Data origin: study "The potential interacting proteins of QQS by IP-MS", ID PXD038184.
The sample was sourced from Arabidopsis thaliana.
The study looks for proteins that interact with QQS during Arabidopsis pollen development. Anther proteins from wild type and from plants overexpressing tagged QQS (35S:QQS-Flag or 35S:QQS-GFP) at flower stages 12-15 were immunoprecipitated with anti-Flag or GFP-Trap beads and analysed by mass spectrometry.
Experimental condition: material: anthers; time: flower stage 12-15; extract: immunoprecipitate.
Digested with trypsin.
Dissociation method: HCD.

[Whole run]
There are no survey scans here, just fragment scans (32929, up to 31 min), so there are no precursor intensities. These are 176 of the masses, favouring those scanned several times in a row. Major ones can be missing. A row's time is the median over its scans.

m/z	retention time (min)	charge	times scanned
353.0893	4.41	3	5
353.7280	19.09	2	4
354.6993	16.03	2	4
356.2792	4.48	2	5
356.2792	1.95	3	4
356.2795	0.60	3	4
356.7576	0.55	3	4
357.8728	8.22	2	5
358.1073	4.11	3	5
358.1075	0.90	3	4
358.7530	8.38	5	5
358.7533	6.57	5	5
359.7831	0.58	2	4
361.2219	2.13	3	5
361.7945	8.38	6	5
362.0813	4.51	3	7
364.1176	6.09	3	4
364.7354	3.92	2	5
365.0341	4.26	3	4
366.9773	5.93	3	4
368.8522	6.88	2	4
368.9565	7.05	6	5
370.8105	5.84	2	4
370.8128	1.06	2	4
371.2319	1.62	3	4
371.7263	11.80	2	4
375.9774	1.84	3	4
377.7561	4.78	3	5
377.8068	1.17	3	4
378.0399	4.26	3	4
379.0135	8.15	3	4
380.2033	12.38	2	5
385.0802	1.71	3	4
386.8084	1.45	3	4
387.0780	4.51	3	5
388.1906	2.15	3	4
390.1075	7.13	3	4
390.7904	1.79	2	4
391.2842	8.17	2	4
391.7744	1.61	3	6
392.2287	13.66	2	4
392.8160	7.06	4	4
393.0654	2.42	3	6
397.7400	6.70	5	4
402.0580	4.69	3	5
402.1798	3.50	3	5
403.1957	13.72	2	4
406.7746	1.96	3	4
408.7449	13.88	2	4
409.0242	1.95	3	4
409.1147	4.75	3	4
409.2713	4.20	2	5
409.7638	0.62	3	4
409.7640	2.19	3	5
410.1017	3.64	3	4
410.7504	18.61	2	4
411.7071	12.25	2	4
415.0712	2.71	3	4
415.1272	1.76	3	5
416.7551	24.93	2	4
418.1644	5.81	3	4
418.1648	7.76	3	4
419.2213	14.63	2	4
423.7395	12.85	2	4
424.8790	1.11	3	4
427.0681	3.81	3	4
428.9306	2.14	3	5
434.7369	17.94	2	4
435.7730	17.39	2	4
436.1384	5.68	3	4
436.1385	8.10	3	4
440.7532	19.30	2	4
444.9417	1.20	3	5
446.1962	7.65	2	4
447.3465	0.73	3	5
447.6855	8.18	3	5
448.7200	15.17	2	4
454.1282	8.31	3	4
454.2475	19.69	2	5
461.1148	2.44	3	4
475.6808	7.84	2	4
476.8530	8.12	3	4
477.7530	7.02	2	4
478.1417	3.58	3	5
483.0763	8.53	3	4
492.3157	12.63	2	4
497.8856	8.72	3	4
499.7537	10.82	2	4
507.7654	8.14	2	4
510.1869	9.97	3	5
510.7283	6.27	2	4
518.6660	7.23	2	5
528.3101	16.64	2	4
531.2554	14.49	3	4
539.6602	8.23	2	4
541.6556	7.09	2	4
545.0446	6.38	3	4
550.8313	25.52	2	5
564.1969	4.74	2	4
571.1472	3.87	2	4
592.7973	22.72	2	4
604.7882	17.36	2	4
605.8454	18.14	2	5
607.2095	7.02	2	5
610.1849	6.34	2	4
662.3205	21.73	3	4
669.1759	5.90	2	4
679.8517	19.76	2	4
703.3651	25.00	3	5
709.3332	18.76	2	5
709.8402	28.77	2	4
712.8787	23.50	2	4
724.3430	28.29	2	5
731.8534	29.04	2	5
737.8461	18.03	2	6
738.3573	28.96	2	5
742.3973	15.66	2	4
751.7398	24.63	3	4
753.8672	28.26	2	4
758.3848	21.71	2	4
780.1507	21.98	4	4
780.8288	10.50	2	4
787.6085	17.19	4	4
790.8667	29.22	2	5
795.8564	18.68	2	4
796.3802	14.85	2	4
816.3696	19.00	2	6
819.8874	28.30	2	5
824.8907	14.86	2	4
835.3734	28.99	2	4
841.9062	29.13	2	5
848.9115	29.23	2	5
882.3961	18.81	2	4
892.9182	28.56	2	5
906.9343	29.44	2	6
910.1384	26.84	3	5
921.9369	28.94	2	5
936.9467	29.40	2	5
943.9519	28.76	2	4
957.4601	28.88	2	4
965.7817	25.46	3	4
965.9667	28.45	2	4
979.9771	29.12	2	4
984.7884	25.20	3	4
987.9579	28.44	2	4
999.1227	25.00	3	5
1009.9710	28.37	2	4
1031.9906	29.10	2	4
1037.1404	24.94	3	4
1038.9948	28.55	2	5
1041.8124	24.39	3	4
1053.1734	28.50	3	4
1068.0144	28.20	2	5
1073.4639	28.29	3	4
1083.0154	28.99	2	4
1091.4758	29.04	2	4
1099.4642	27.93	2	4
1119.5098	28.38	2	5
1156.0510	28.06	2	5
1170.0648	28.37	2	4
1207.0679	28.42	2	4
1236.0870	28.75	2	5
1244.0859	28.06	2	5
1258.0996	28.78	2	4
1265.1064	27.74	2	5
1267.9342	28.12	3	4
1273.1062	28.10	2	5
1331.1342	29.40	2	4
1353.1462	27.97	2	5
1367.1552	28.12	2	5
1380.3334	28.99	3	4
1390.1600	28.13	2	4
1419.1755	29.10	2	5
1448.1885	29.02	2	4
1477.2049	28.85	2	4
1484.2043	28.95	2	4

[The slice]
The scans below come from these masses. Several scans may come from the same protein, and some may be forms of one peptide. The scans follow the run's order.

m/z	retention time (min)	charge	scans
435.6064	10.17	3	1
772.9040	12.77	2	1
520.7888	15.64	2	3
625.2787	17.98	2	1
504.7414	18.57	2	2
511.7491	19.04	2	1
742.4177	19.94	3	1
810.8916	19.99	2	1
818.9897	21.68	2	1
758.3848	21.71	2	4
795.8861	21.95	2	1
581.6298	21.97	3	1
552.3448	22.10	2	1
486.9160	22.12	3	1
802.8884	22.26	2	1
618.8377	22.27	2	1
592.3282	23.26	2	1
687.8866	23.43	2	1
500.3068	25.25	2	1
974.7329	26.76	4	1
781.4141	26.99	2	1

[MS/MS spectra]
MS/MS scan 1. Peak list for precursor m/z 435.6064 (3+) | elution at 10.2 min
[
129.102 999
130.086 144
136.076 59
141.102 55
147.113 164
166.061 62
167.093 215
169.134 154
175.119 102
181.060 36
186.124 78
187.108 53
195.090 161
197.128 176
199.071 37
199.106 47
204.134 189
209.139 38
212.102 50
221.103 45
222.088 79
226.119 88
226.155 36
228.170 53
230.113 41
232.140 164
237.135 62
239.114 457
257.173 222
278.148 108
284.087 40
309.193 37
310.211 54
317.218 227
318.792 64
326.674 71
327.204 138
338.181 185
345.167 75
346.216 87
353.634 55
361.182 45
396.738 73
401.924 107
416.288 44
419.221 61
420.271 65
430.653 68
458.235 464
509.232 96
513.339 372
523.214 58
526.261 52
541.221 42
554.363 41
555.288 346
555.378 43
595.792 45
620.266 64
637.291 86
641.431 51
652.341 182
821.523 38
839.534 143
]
Assigned peaks:
m/z 147.113: y1 +K
m/z 204.134: y2 +G
m/z 317.218: y3 +L
m/z 416.288: y4 +V
m/z 513.339: y5 +P
m/z 257.173: y5^2
m/z 641.431: y6 +K
m/z 839.534: y8 +PT
m/z 420.271: y8^2
m/z 401.924: y11^3 +HVK
m/z 239.114: b2 +TH
m/z 338.181: b3 +V
m/z 396.738: b7^2
m/z 129.102: y1-H2O
m/z 130.086: y1-NH3
m/z 186.124: y2-H2O
m/z 187.108: y2-NH3
m/z 821.523: y8-H2O
m/z 221.103: b2-H2O
m/z 309.193: internal KPT-H2O
m/z 310.211: internal PVL
m/z 327.204: internal KPT
Assignment: THVKPTKPVLGK
Match confidence: very high, 99%

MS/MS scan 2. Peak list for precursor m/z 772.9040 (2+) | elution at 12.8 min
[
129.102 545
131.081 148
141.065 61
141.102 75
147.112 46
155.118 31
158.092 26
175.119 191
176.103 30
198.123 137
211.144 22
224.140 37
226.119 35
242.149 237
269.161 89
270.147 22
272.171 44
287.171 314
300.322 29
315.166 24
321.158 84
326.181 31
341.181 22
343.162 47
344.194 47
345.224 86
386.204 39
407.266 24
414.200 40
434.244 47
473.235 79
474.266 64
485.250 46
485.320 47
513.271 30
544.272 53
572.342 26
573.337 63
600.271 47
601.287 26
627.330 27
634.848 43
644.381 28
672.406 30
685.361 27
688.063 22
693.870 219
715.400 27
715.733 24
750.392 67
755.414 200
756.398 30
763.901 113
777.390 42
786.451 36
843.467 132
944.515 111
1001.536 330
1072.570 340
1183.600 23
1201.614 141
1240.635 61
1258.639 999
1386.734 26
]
Assigned peaks:
m/z 175.119: y1 +R
m/z 345.224: y3 +AV
m/z 474.266: y4 +E
m/z 573.337: y5 +V
m/z 672.406: y6 +V
m/z 786.451: y7 +N
m/z 843.467: y8 +G
m/z 944.515: y9 +T
m/z 1001.536: y10 +G
m/z 1072.570: y11 +A
m/z 1201.614: y12 +E
m/z 1258.639: y13 +G
m/z 1386.734: y14 +K
m/z 693.870: y14^2
m/z 287.171: b2 +(cam)-TK
m/z 344.194: b3 +G
m/z 473.235: b4 +E
m/z 544.272: b5 +A
m/z 601.287: b6 +G
m/z 158.092: y1-NH3
m/z 1183.600: y12-H2O
m/z 1240.635: y13-H2O
m/z 685.361: y14-NH3^2
m/z 269.161: b2-H2O
m/z 270.147: b2-NH3
m/z 326.181: b3-H2O
m/z 343.162: b7-NH3^2
m/z 131.081: a1
m/z 763.901: precursor-H2O^2
m/z 315.166: internal KGE
m/z 386.204: internal KGEA
Assignment: (cam)-TKGEAGTGNVVEAVR
Match confidence: moderate, 80%

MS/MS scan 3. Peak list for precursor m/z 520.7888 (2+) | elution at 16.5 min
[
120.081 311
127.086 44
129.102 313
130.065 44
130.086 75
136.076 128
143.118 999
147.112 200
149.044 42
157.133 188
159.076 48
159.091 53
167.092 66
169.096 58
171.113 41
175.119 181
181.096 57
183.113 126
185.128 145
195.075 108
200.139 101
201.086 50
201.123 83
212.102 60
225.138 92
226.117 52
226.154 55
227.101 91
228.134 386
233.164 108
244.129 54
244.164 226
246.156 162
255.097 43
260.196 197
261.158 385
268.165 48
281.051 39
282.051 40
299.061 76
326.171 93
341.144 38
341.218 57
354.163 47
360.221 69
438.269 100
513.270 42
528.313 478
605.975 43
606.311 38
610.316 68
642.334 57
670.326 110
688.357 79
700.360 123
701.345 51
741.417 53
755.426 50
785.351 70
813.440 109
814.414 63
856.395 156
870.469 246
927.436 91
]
Assigned peaks:
m/z 147.112: y1 +K
m/z 261.158: y2 +N
m/z 360.221: y3 +V
m/z 528.313: y5 +PA
m/z 700.360: y7 +GD
m/z 813.440: y8 +L
m/z 870.469: y9 +G
m/z 171.113: b1 +(cam)-I
m/z 228.134: b2 +G
m/z 341.218: b3 +L
m/z 513.270: b5 +GD
m/z 610.316: b6 +P
m/z 129.102: y1-H2O
m/z 130.086: y1-NH3
m/z 244.129: y2-NH3
m/z 143.118: a1
m/z 200.139: a2
m/z 169.096: internal PA
m/z 268.165: internal PAV
m/z 341.144: internal GDPA
Assignment: (cam)-IGLGDPAVNK
Match confidence: high, 90%

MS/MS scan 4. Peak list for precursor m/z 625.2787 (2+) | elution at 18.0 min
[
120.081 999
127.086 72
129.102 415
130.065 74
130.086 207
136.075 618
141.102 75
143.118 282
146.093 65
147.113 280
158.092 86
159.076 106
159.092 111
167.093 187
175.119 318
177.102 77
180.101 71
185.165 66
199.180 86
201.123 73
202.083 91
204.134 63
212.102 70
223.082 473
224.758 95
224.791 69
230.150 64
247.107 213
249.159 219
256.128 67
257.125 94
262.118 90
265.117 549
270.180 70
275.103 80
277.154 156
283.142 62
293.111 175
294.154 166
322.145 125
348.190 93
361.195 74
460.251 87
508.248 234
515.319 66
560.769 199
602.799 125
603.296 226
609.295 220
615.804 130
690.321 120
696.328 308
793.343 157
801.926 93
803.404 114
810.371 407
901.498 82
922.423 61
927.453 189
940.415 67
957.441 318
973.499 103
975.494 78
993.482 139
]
Assigned peaks:
m/z 175.119: y1 +R
m/z 508.248: y4 +GFE
m/z 609.295: y5 +T
m/z 696.328: y6 +S
m/z 810.371: y7 +N
m/z 957.441: y8 +F
m/z 293.111: b2 +EY
m/z 158.092: y1-NH3
m/z 793.343: y7-NH3
m/z 940.415: y8-NH3
m/z 275.103: b2-H2O
m/z 265.117: a2
m/z 159.076: internal TG
m/z 202.083: internal NS
m/z 262.118: internal FN
m/z 120.081: immonium F
m/z 136.075: immonium Y
Assignment: EYFNSTGFER
Match confidence: high, 95%

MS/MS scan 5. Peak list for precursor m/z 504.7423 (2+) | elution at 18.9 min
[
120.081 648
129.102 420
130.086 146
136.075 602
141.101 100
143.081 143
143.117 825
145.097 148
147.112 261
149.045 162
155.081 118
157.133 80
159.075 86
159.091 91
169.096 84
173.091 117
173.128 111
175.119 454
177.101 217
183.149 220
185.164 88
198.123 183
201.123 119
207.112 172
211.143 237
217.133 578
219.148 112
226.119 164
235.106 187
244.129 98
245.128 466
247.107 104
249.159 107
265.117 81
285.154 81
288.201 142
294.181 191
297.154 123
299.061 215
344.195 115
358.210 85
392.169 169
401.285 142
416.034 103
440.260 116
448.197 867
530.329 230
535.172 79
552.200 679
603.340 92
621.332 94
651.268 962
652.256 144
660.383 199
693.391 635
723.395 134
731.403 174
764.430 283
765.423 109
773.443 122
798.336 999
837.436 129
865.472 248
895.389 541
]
Assigned peaks:
m/z 175.119: y1 +R
m/z 392.169: y3 +GC(cam)
m/z 552.200: y4 +C(cam)
m/z 651.268: y5 +V
m/z 798.336: y6 +F
m/z 895.389: y7 +P
m/z 448.197: y7^2
m/z 211.143: b2 +IP
m/z 358.210: b3 +F
m/z 535.172: y4-NH3
m/z 183.149: a2
m/z 344.195: internal PFV
m/z 120.081: immonium F
Assignment: IPFVC(cam)GC(cam)R
Match confidence: very high, 99%

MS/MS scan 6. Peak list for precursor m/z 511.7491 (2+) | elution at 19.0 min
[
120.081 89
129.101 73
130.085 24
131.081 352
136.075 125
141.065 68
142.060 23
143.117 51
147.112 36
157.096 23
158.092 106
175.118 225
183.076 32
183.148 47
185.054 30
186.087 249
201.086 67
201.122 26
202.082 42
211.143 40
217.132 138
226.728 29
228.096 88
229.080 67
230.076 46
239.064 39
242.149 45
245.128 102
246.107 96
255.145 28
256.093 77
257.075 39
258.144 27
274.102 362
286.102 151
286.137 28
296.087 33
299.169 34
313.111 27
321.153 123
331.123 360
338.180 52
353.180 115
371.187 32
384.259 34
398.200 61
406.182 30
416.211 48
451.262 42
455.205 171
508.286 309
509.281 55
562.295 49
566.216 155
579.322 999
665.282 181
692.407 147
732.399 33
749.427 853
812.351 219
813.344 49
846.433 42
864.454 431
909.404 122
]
Against scan 5, this peptide measures about 14.01 Da heavier. The peaks in common include that scan's b2 and y1. Shifted by that mass: that scan's y3 to 406.182, y4 to 566.216, y5 to 665.282, y6 to 812.351, y7 to 909.404.
Assigned peaks:
m/z 175.118: y1 +R
m/z 406.182: y3 +GC(pam)
m/z 566.216: y4 +C(cam)
m/z 665.282: y5 +V
m/z 812.351: y6 +F
m/z 909.404: y7 +P
m/z 455.205: y7^2
m/z 211.143: b2 +IP
m/z 158.092: y1-NH3
m/z 183.148: a2
m/z 120.081: immonium F
Assignment: IPFVC(cam)GC(pam)R
Match confidence: moderate, 75%

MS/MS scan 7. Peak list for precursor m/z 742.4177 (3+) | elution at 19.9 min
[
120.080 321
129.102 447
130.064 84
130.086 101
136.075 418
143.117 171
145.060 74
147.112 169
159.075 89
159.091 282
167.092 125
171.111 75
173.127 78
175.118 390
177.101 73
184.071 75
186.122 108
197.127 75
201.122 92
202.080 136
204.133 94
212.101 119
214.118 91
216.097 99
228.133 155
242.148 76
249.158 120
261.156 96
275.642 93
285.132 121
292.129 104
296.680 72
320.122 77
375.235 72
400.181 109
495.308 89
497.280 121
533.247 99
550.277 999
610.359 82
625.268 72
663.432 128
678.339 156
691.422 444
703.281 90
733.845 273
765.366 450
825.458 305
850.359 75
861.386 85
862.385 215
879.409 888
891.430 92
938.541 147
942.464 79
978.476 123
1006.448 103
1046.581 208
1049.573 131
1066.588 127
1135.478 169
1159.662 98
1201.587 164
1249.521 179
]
Assigned peaks:
m/z 147.112: y1 +K
m/z 497.280: y4 +GH(cam)V
m/z 610.359: y5 +L
m/z 825.458: y7 +SQ
m/z 938.541: y8 +I
m/z 1066.588: y9 +Q
m/z 495.308: b5
m/z 296.680: b6^2 +P
m/z 691.422: b7 +V
m/z 1046.581: b11
m/z 1159.662: b12 +I
m/z 129.102: y1-H2O
m/z 130.086: y1-NH3
m/z 1049.573: y9-NH3
m/z 663.432: a7
Assignment: AGRPIPVPNSGIQISQLGH(cam)VK
Match confidence: moderate, 70%

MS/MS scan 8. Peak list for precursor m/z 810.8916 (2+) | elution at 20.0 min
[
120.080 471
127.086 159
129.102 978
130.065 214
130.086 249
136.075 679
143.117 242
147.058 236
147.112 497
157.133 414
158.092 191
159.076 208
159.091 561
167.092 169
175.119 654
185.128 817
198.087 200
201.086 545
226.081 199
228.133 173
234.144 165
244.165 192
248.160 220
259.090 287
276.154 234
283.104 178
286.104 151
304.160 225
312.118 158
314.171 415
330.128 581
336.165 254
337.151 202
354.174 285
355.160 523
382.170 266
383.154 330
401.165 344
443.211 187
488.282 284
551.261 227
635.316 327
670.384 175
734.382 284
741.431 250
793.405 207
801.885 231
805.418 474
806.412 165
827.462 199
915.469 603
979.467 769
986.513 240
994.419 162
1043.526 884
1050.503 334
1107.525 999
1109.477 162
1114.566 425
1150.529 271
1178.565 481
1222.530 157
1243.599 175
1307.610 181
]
Assigned peaks:
m/z 175.119: y1 +R
m/z 304.160: y2 +E
m/z 488.282: y4 +AL
m/z 635.316: y5 +M(ox)
m/z 734.382: y6 +V
m/z 805.418: y7 +A
m/z 979.467: y8 +C(pam)
m/z 1050.503: y9 +A
m/z 1107.525: y10 +G
m/z 1178.565: y11 +A
m/z 1307.610: y12 +E
m/z 185.128: b2 +IA
m/z 314.171: b3 +E
m/z 443.211: b4 +E
m/z 158.092: y1-NH3
m/z 670.384: y6-CH4SO
m/z 915.469: y8-CH4SO
m/z 1043.526: y10-CH4SO
m/z 1114.566: y11-CH4SO
m/z 1243.599: y12-CH4SO
m/z 157.133: a2
m/z 801.885: precursor-H2O^2
m/z 312.118: internal AEE-H2O
m/z 330.128: internal AEE
m/z 401.165: internal AEEA
Assignment: IAEEAGAC(pam)AVM(ox)ALER
Match confidence: high, 90%

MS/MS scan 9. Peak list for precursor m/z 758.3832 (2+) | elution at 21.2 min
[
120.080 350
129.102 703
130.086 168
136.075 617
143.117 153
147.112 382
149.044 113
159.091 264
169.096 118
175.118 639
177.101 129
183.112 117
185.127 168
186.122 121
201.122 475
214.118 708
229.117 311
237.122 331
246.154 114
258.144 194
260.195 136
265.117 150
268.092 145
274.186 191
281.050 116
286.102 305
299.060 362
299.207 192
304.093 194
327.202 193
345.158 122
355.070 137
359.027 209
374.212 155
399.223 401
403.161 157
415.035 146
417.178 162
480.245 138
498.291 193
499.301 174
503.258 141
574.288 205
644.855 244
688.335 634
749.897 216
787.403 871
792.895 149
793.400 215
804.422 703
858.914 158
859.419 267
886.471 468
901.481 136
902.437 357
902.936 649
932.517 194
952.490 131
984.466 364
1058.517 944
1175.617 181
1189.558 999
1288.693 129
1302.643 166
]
Assigned peaks:
m/z 175.118: y1 +R
m/z 246.154: y2 +A
m/z 374.212: y3 +Q
m/z 503.258: y4 +E
m/z 574.288: y5 +A
m/z 688.335: y6 +N
m/z 787.403: y7 +V
m/z 886.471: y8 +V
m/z 1058.517: y9 +D(cam)
m/z 1189.558: y10 +M
m/z 1302.643: y11 +I
m/z 214.118: b3 +GGV
m/z 327.202: b4 +I
m/z 186.122: a3
m/z 299.207: a4
m/z 403.161: internal MD(cam)V
m/z 417.178: internal IMD(cam)
Assignment: GGVIMD(cam)VVNAEQAR
Match confidence: moderate, 75%

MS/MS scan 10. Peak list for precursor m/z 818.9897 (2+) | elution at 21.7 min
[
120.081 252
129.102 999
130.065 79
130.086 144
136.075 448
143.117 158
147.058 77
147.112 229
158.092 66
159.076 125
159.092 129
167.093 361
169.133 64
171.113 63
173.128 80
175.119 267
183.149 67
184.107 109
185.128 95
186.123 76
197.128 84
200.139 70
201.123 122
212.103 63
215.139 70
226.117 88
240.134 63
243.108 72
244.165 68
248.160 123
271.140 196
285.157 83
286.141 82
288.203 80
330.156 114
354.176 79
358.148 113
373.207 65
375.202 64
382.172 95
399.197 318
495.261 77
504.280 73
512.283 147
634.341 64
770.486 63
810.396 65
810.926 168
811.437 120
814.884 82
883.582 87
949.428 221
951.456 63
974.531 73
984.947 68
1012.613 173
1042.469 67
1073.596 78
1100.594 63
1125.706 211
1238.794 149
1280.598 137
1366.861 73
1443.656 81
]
Assigned peaks:
m/z 147.112: y1 +K
m/z 248.160: y2 +T
m/z 770.486: y7
m/z 883.582: y8 +I
m/z 1012.613: y9 +E
m/z 1125.706: y10 +I
m/z 1238.794: y11 +L
m/z 1366.861: y12 +Q
m/z 271.140: b2 +(cam)-VN
m/z 399.197: b3 +Q
m/z 512.283: b4 +L
m/z 130.086: y1-NH3
m/z 382.172: b3-NH3
m/z 495.261: b4-NH3
m/z 129.102: a1
Assignment: (cam)-VNQLIEIRPGIVTK
Match confidence: moderate, 70%

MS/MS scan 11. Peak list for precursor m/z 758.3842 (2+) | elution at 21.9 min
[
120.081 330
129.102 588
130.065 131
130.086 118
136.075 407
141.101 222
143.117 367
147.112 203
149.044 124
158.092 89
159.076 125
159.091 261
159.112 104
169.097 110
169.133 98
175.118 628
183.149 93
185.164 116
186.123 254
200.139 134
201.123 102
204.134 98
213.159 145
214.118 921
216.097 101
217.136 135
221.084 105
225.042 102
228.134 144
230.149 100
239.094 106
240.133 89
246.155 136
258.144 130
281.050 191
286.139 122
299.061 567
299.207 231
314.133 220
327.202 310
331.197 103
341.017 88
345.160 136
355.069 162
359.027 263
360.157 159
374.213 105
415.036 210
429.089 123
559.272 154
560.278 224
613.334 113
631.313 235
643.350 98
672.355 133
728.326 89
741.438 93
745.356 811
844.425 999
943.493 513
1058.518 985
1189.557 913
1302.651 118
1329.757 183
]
Assigned peaks:
m/z 175.118: y1 +R
m/z 246.155: y2 +A
m/z 374.213: y3 +Q
m/z 560.278: y4 +E(cam)
m/z 631.313: y5 +A
m/z 745.356: y6 +N
m/z 844.425: y7 +V
m/z 943.493: y8 +V
m/z 1058.518: y9 +D
m/z 1189.557: y10 +M
m/z 1302.651: y11 +I
m/z 214.118: b3 +GGV
m/z 327.202: b4 +I
m/z 158.092: y1-NH3
m/z 728.326: y6-NH3
m/z 186.123: a3
m/z 299.207: a4
m/z 185.164: internal VI-CO
m/z 213.159: internal VI
m/z 360.157: internal IMD
Assignment: GGVIMDVVNAE(cam)QAR
Match confidence: high, 90%

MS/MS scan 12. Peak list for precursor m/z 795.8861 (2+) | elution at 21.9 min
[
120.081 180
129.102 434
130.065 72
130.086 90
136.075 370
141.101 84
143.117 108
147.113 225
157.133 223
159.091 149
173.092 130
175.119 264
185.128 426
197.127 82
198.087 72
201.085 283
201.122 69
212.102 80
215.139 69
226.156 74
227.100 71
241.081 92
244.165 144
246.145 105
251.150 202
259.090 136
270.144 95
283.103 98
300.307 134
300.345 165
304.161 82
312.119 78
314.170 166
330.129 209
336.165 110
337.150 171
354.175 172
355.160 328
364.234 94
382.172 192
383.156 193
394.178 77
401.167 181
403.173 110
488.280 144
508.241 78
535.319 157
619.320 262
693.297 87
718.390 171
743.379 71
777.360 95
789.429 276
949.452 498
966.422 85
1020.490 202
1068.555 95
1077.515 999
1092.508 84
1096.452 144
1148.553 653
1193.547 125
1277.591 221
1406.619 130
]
Against scan 8, the neutral mass is about 30.01 Da lighter. Recurring here: scan 8's b2, b3, y1, y2 and y4. Shifted by that mass: that scan's y8 to 949.452, y9 to 1020.490, y10 to 1077.515, y11 to 1148.553, y12 to 1277.591.
Assigned peaks:
m/z 175.119: y1 +R
m/z 304.161: y2 +E
m/z 488.280: y4 +AL
m/z 619.320: y5 +M
m/z 718.390: y6 +V
m/z 789.429: y7 +A
m/z 949.452: y8 +C(cam)
m/z 1020.490: y9 +A
m/z 1077.515: y10 +G
m/z 1148.553: y11 +A
m/z 1277.591: y12 +E
m/z 185.128: b2 +IA
m/z 314.170: b3 +E
m/z 157.133: a2
m/z 173.092: internal AE-CO
m/z 201.085: internal AE
m/z 241.081: internal EE-H2O
m/z 259.090: internal EE
m/z 312.119: internal AEE-H2O
m/z 330.129: internal AEE
m/z 401.167: internal AEEA
Assignment: IAEEAGAC(cam)AVMALER
Match confidence: very high, 99%

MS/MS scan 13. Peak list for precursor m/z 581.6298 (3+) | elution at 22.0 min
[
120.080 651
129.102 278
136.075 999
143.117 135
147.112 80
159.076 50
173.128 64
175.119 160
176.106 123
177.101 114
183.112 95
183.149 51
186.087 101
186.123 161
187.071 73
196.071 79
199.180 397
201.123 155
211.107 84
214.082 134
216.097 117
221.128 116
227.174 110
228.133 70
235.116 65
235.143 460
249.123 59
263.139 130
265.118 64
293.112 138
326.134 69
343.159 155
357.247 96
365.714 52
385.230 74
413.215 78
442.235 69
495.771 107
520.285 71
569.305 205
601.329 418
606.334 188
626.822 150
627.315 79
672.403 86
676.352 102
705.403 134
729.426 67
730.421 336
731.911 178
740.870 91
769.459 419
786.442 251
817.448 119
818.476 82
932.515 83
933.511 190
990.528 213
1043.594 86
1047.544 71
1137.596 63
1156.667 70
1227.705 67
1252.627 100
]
Assigned peaks:
m/z 175.119: y1 +R
m/z 601.329: y5
m/z 729.426: y6 +K
m/z 786.442: y7 +G
m/z 933.511: y8 +F
m/z 990.528: y9 +G
m/z 495.771: y9^2
m/z 1137.596: y10 +F
m/z 569.305: y10^2
m/z 1252.627: y11 +D
m/z 626.822: y11^2
m/z 676.352: y12^2 +V
m/z 740.870: y13^2 +E
m/z 263.139: b2 +VY
m/z 235.143: a2
m/z 173.128: internal TV-CO
m/z 183.112: internal TV-H2O
m/z 186.123: internal GK
m/z 201.123: internal TV
m/z 265.118: internal YE-CO
m/z 293.112: internal YE
m/z 120.080: immonium F
m/z 136.075: immonium Y
Assignment: VYEVDFGFGKPETVR
Match confidence: very high, 99%

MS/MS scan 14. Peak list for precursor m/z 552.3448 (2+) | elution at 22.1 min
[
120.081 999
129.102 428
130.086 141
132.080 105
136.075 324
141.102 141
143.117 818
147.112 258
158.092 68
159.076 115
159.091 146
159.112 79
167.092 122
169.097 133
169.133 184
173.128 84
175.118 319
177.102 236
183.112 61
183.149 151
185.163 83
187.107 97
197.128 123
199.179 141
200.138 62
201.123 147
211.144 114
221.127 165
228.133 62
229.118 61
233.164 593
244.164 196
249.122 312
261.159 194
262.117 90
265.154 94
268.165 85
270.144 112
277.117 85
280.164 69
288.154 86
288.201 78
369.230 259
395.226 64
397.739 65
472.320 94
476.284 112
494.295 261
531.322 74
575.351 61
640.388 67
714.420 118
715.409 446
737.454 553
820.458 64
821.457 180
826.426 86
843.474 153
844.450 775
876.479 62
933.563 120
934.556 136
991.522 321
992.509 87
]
Assigned peaks:
m/z 147.112: y1 +K
m/z 244.164: y2 +P
m/z 737.454: y7
m/z 369.230: y7^2
m/z 268.165: b2 +(cam)-LP
m/z 129.102: y1-H2O
m/z 130.086: y1-NH3
m/z 143.117: a1
m/z 395.226: internal PPVT
m/z 494.295: internal PPVTV
Assignment: (cam)-LPVPPVTVPK
Match confidence: moderate, 75%

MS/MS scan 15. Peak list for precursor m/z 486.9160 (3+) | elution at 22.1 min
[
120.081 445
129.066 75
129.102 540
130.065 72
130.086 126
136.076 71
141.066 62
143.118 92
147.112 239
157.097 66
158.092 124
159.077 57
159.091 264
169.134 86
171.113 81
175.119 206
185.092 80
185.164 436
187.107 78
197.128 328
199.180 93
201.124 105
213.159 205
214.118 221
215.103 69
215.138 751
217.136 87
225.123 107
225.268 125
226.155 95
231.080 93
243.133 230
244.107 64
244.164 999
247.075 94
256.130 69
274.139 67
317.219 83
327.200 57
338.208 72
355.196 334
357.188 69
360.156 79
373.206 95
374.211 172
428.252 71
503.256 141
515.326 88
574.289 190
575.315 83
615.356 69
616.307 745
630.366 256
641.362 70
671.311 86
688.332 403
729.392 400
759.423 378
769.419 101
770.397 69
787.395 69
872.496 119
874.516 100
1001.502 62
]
Against scan 11, this peptide measures about 57.03 Da lighter. The peaks in common include scan 11's b3, b4, y1 and y3. Shifted by that mass: that scan's y4 to 503.256, y5 to 574.289, y6 to 688.332, y7 to 787.395, y9 to 1001.502.
Assigned peaks:
m/z 175.119: y1 +R
m/z 374.211: y3 +QA
m/z 503.256: y4 +E
m/z 574.289: y5 +A
m/z 688.332: y6 +N
m/z 787.395: y7 +V
m/z 1001.502: y9 +DV
m/z 214.118: b3 +GGV
m/z 327.200: b4 +I
m/z 158.092: y1-NH3
m/z 357.188: y3-NH3
m/z 671.311: y6-NH3
Assignment: GGVIMDVVNAEQAR
Match confidence: very high, 99%

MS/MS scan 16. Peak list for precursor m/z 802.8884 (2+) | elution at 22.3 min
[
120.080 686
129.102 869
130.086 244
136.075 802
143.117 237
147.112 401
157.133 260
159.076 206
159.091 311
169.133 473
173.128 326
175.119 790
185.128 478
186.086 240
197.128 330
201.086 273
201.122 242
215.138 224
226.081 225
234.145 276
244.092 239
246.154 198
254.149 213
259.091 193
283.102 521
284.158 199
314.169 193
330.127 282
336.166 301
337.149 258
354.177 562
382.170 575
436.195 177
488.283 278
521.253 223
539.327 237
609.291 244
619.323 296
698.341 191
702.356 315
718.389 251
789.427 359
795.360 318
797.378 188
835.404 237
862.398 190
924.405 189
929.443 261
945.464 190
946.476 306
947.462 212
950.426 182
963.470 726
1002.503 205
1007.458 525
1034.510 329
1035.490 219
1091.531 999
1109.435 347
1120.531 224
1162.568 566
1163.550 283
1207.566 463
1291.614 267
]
Relative to scan 12, this peptide measures about 14.00 Da heavier. Shared peaks include scan 12's b2, b3, y1, y4, y5, y6 and y7. Shifted by that mass: scan 12's y8 to 963.470, y9 to 1034.510, y10 to 1091.531, y11 to 1162.568, y12 to 1291.614.
Assigned peaks:
m/z 175.119: y1 +R
m/z 488.283: y4 +ALE
m/z 619.323: y5 +M
m/z 718.389: y6 +V
m/z 789.427: y7 +A
m/z 963.470: y8 +C(pam)
m/z 1034.510: y9 +A
m/z 1091.531: y10 +G
m/z 1162.568: y11 +A
m/z 1291.614: y12 +E
m/z 185.128: b2 +IA
m/z 314.169: b3 +E
m/z 945.464: y8-H2O
m/z 157.133: a2
m/z 330.127: internal AEE
Assignment: IAEEAGAC(pam)AVMALER
Match confidence: high, 90%

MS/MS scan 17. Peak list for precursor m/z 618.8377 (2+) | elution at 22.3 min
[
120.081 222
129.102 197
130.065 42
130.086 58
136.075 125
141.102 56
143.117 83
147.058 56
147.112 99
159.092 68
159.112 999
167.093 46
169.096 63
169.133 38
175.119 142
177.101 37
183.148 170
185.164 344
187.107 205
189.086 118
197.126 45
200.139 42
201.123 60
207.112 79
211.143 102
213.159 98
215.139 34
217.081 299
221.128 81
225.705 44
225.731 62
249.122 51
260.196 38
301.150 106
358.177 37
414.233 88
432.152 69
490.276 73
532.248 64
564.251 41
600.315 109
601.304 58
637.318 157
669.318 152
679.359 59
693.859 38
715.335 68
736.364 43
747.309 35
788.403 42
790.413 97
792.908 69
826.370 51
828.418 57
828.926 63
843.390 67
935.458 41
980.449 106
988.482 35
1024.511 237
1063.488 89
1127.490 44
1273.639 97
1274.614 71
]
Assigned peaks:
m/z 147.112: y1 +K
m/z 260.196: y2 +L
m/z 790.413: y6
m/z 1024.511: y8 +SF
m/z 213.159: b2 +LV
m/z 129.102: y1-H2O
m/z 130.086: y1-NH3
m/z 185.164: a2
m/z 120.081: immonium F
Assignment: LVSFC(pam)EQVLK
Match confidence: very low, 35%

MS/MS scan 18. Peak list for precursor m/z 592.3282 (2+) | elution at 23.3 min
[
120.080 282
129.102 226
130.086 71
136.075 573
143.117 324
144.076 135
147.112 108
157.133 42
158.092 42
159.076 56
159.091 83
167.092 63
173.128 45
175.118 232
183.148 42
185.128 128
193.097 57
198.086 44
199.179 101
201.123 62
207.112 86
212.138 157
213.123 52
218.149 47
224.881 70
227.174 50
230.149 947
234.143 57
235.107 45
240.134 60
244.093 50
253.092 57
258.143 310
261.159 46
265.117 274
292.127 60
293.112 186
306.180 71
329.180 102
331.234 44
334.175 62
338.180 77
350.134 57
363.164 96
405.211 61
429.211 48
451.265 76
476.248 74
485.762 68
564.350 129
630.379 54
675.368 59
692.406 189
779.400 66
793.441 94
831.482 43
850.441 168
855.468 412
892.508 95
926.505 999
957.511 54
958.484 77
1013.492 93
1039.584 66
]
Assigned peaks:
m/z 175.118: y1 +R
m/z 338.180: y2 +Y
m/z 451.265: y3 +I
m/z 564.350: y4 +I
m/z 692.406: y5 +Q
m/z 855.468: y6 +Y
m/z 926.505: y7 +A
m/z 1039.584: y8 +L
m/z 258.143: b2 +(cam)-SL
m/z 329.180: b3 +A
m/z 158.092: y1-NH3
m/z 240.134: b2-H2O
m/z 230.149: a2
m/z 157.133: internal LA-CO
m/z 185.128: internal LA
m/z 199.179: internal II-CO
m/z 207.112: internal AY-CO
m/z 227.174: internal II
m/z 235.107: internal AY
m/z 292.127: internal YQ
m/z 363.164: internal AYQ
m/z 405.211: internal YQI
m/z 476.248: internal LAYQ
m/z 136.075: immonium Y
Assignment: (cam)-SLAYQIIYR
Match confidence: moderate, 80%

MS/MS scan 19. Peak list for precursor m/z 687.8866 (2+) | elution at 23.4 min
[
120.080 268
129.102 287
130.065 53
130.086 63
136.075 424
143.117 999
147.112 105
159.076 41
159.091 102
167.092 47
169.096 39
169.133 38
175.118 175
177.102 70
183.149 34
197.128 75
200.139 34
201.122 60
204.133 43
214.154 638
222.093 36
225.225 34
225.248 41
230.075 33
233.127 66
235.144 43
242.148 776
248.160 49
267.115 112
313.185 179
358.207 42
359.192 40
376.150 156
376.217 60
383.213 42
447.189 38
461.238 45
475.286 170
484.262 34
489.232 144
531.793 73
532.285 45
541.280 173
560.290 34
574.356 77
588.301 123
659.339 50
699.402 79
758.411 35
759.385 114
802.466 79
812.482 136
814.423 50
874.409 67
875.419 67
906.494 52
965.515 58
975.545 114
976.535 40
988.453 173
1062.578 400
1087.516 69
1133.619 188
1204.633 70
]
Assigned peaks:
m/z 147.112: y1 +K
m/z 248.160: y2 +T
m/z 376.217: y3 +Q
m/z 475.286: y4 +V
m/z 574.356: y5 +V
m/z 802.466: y7 +DL
m/z 965.515: y8 +Y
m/z 1062.578: y9 +P
m/z 531.793: y9^2
m/z 1133.619: y10 +A
m/z 242.148: b2 +(cam)-IA
m/z 313.185: b3 +A
m/z 129.102: y1-H2O
m/z 130.086: y1-NH3
m/z 358.207: y3-H2O
m/z 359.192: y3-NH3
m/z 143.117: a1
m/z 214.154: a2
m/z 169.096: internal AP
m/z 376.150: internal PYD
m/z 447.189: internal APYD
m/z 489.232: internal PYDL
m/z 588.301: internal PYDLV
m/z 136.075: immonium Y
Assignment: (cam)-IAAPYDLVVQTK
Match confidence: moderate, 70%

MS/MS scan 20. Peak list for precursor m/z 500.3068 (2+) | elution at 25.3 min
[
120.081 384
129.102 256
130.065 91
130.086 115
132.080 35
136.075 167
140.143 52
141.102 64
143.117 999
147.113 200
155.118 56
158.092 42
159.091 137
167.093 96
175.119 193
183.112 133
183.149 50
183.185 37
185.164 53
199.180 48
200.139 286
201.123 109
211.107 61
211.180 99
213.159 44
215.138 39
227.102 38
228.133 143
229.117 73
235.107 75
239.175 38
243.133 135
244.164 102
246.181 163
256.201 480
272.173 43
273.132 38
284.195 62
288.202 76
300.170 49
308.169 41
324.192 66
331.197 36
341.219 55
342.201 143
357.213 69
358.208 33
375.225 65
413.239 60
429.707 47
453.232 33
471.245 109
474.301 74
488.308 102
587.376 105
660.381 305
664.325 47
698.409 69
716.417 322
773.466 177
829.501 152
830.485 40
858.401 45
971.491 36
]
Assigned peaks:
m/z 147.113: y1 +K
m/z 246.181: y2 +V
m/z 375.225: y3 +E
m/z 488.308: y4 +L
m/z 587.376: y5 +V
m/z 716.417: y6 +E
m/z 829.501: y7 +L
m/z 284.195: b2 +(cam)-LL
m/z 413.239: b3 +E
m/z 129.102: y1-H2O
m/z 130.086: y1-NH3
m/z 357.213: y3-H2O
m/z 698.409: y6-H2O
m/z 143.117: a1
m/z 256.201: a2
m/z 324.192: internal LEV-H2O
m/z 342.201: internal LEV
m/z 471.245: internal EVLE
Assignment: (cam)-LLEVLEVK
Match confidence: high, 85%

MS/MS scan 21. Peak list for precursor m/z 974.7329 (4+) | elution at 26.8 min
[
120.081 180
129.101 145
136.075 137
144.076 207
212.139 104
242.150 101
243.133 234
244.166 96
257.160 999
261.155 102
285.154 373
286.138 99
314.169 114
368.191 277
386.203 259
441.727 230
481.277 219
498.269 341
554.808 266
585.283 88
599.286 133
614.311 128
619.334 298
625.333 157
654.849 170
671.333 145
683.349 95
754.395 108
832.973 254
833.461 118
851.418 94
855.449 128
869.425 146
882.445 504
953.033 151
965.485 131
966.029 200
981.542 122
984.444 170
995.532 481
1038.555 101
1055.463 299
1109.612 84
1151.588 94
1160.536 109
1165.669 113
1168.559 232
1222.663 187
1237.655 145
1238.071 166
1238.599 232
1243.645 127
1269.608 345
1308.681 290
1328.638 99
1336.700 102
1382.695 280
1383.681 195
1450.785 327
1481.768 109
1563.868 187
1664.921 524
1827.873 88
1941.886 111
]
Assigned peaks:
m/z 261.155: y2 +NK
m/z 625.333: y5 +NHI
m/z 869.425: y7 +ED
m/z 984.444: y8 +D
m/z 1055.463: y9 +A
m/z 1168.559: y10 +L
m/z 1269.608: y11 +T
m/z 1382.695: y12 +L
m/z 1481.768: y13 +V
m/z 1941.886: y17
m/z 1238.071: y22^2
m/z 683.349: b6
m/z 754.395: b7 +A
m/z 882.445: b8 +Q
m/z 441.727: b8^2
m/z 995.532: b9 +I
m/z 498.269: b9^2
m/z 554.808: b10^2 +L
m/z 1237.655: b11 +E
m/z 619.334: b11^2
m/z 1308.681: b12 +A
m/z 654.849: b12^2
m/z 129.101: y1-H2O
m/z 242.150: internal QI
m/z 243.133: internal LE
m/z 314.169: internal LEA
m/z 120.081: immonium F
m/z 136.075: immonium Y
Assignment: IGHFVEAQILEAIGVDYVDESEVLTLADEDNHINK
Match confidence: very high, 99%

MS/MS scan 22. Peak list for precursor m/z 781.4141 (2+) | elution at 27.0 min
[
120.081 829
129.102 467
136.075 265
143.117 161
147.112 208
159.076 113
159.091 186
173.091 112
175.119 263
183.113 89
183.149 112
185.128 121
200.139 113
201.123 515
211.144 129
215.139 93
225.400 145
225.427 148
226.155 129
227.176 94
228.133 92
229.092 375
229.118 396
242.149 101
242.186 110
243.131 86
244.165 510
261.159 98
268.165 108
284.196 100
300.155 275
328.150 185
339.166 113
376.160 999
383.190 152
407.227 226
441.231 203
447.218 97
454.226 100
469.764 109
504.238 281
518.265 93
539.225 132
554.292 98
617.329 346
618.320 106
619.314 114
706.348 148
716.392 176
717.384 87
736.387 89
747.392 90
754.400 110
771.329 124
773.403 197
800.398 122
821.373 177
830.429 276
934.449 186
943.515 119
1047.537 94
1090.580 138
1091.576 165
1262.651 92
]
Assigned peaks:
m/z 147.112: y1 +K
m/z 447.218: y3 +NE(cam)
m/z 504.238: y4 +G
m/z 617.329: y5 +L
m/z 716.392: y6 +V
m/z 830.429: y7 +N
m/z 943.515: y8 +L
m/z 1090.580: y9 +F
m/z 1262.651: y11 +TA
m/z 229.118: b2 +DL
m/z 300.155: b3 +A
m/z 619.314: b6 +TAF
m/z 129.102: y1-H2O
m/z 383.190: b4-H2O
m/z 454.226: b5-H2O
m/z 201.123: a2
m/z 120.081: immonium F
m/z 1091.576: y9 13C
Assignment: DLATAFLNVLGNE(cam)K
Match confidence: moderate, 75%

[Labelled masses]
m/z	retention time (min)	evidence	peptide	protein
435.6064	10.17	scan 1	THVKPTKPVLGK	DCR
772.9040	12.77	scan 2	(cam)-TKGEAGTGNVVEAVR (uncertain)	PDX11, if the peptide is right
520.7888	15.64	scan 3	(cam)-IGLGDPAVNK	Bifunctional inhibitor/plant lipid transfer protein/seed storage helical domain-containing protein (A0A654ESF6)
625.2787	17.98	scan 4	EYFNSTGFER	CHLM
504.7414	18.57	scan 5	IPFVC(cam)GC(cam)R	PDX11 (or a close relative)
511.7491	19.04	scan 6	IPFVC(cam)GC(pam)R (uncertain)	PDX11 (or a close relative), if the peptide is right
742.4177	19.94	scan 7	AGRPIPVPNSGIQISQLGH(cam)VK (uncertain)	CSP41B, if the peptide is right
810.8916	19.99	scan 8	IAEEAGAC(pam)AVM(ox)ALER	PDX11 (or a close relative)
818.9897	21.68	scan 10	(cam)-VNQLIEIRPGIVTK (uncertain)	protein-synthesizing GTPase (A0A384KBB6), if the peptide is right
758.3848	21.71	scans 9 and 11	GGVIMDVVNAE(cam)QAR	PDX11 (or a close relative)
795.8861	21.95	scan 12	IAEEAGAC(cam)AVMALER	PDX11 (or a close relative)
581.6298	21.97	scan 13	VYEVDFGFGKPETVR	DCR
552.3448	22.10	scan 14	(cam)-LPVPPVTVPK (uncertain)	Bifunctional inhibitor/plant lipid transfer protein/seed storage helical domain-containing protein (A0A654ESF6), if the peptide is right
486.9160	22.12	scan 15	GGVIMDVVNAEQAR	PDX11 (or a close relative)
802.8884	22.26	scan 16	IAEEAGAC(pam)AVMALER	PDX11 (or a close relative)
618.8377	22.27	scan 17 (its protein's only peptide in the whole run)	LVSFC(pam)EQVLK (only a guess)	BIG5, if the peptide is right (rests on one peptide)
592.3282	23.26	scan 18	(cam)-SLAYQIIYR (uncertain)	rps7-A, if the peptide is right
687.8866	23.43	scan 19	(cam)-IAAPYDLVVQTK (uncertain)	PDX11, if the peptide is right
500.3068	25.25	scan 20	(cam)-LLEVLEVK	hypothetical protein (A0A178W824)
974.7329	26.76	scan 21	IGHFVEAQILEAIGVDYVDESEVLTLADEDNHINK	PDX11
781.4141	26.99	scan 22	DLATAFLNVLGNE(cam)K (uncertain)	CSP41B, if the peptide is right

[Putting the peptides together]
- Scans 1 and 13: 2 peptides of BAHD acyltransferase DCR (DCR, Q9FF86). These scans cover residues 9-20 and 390-404 of its 484 residues.
- Scans 5, 8, 11, 12, 15, 16 and 21: 4 peptides of Pyridoxal 5'-phosphate synthase subunit PDX1.1 (PDX11, O80448). These scans cover residues 36-64, 101-135 and 140-147 of its 309 residues. 3 of the peptides could also come from a close relative. Scans 2, 6, 9 and 19 may belong here too.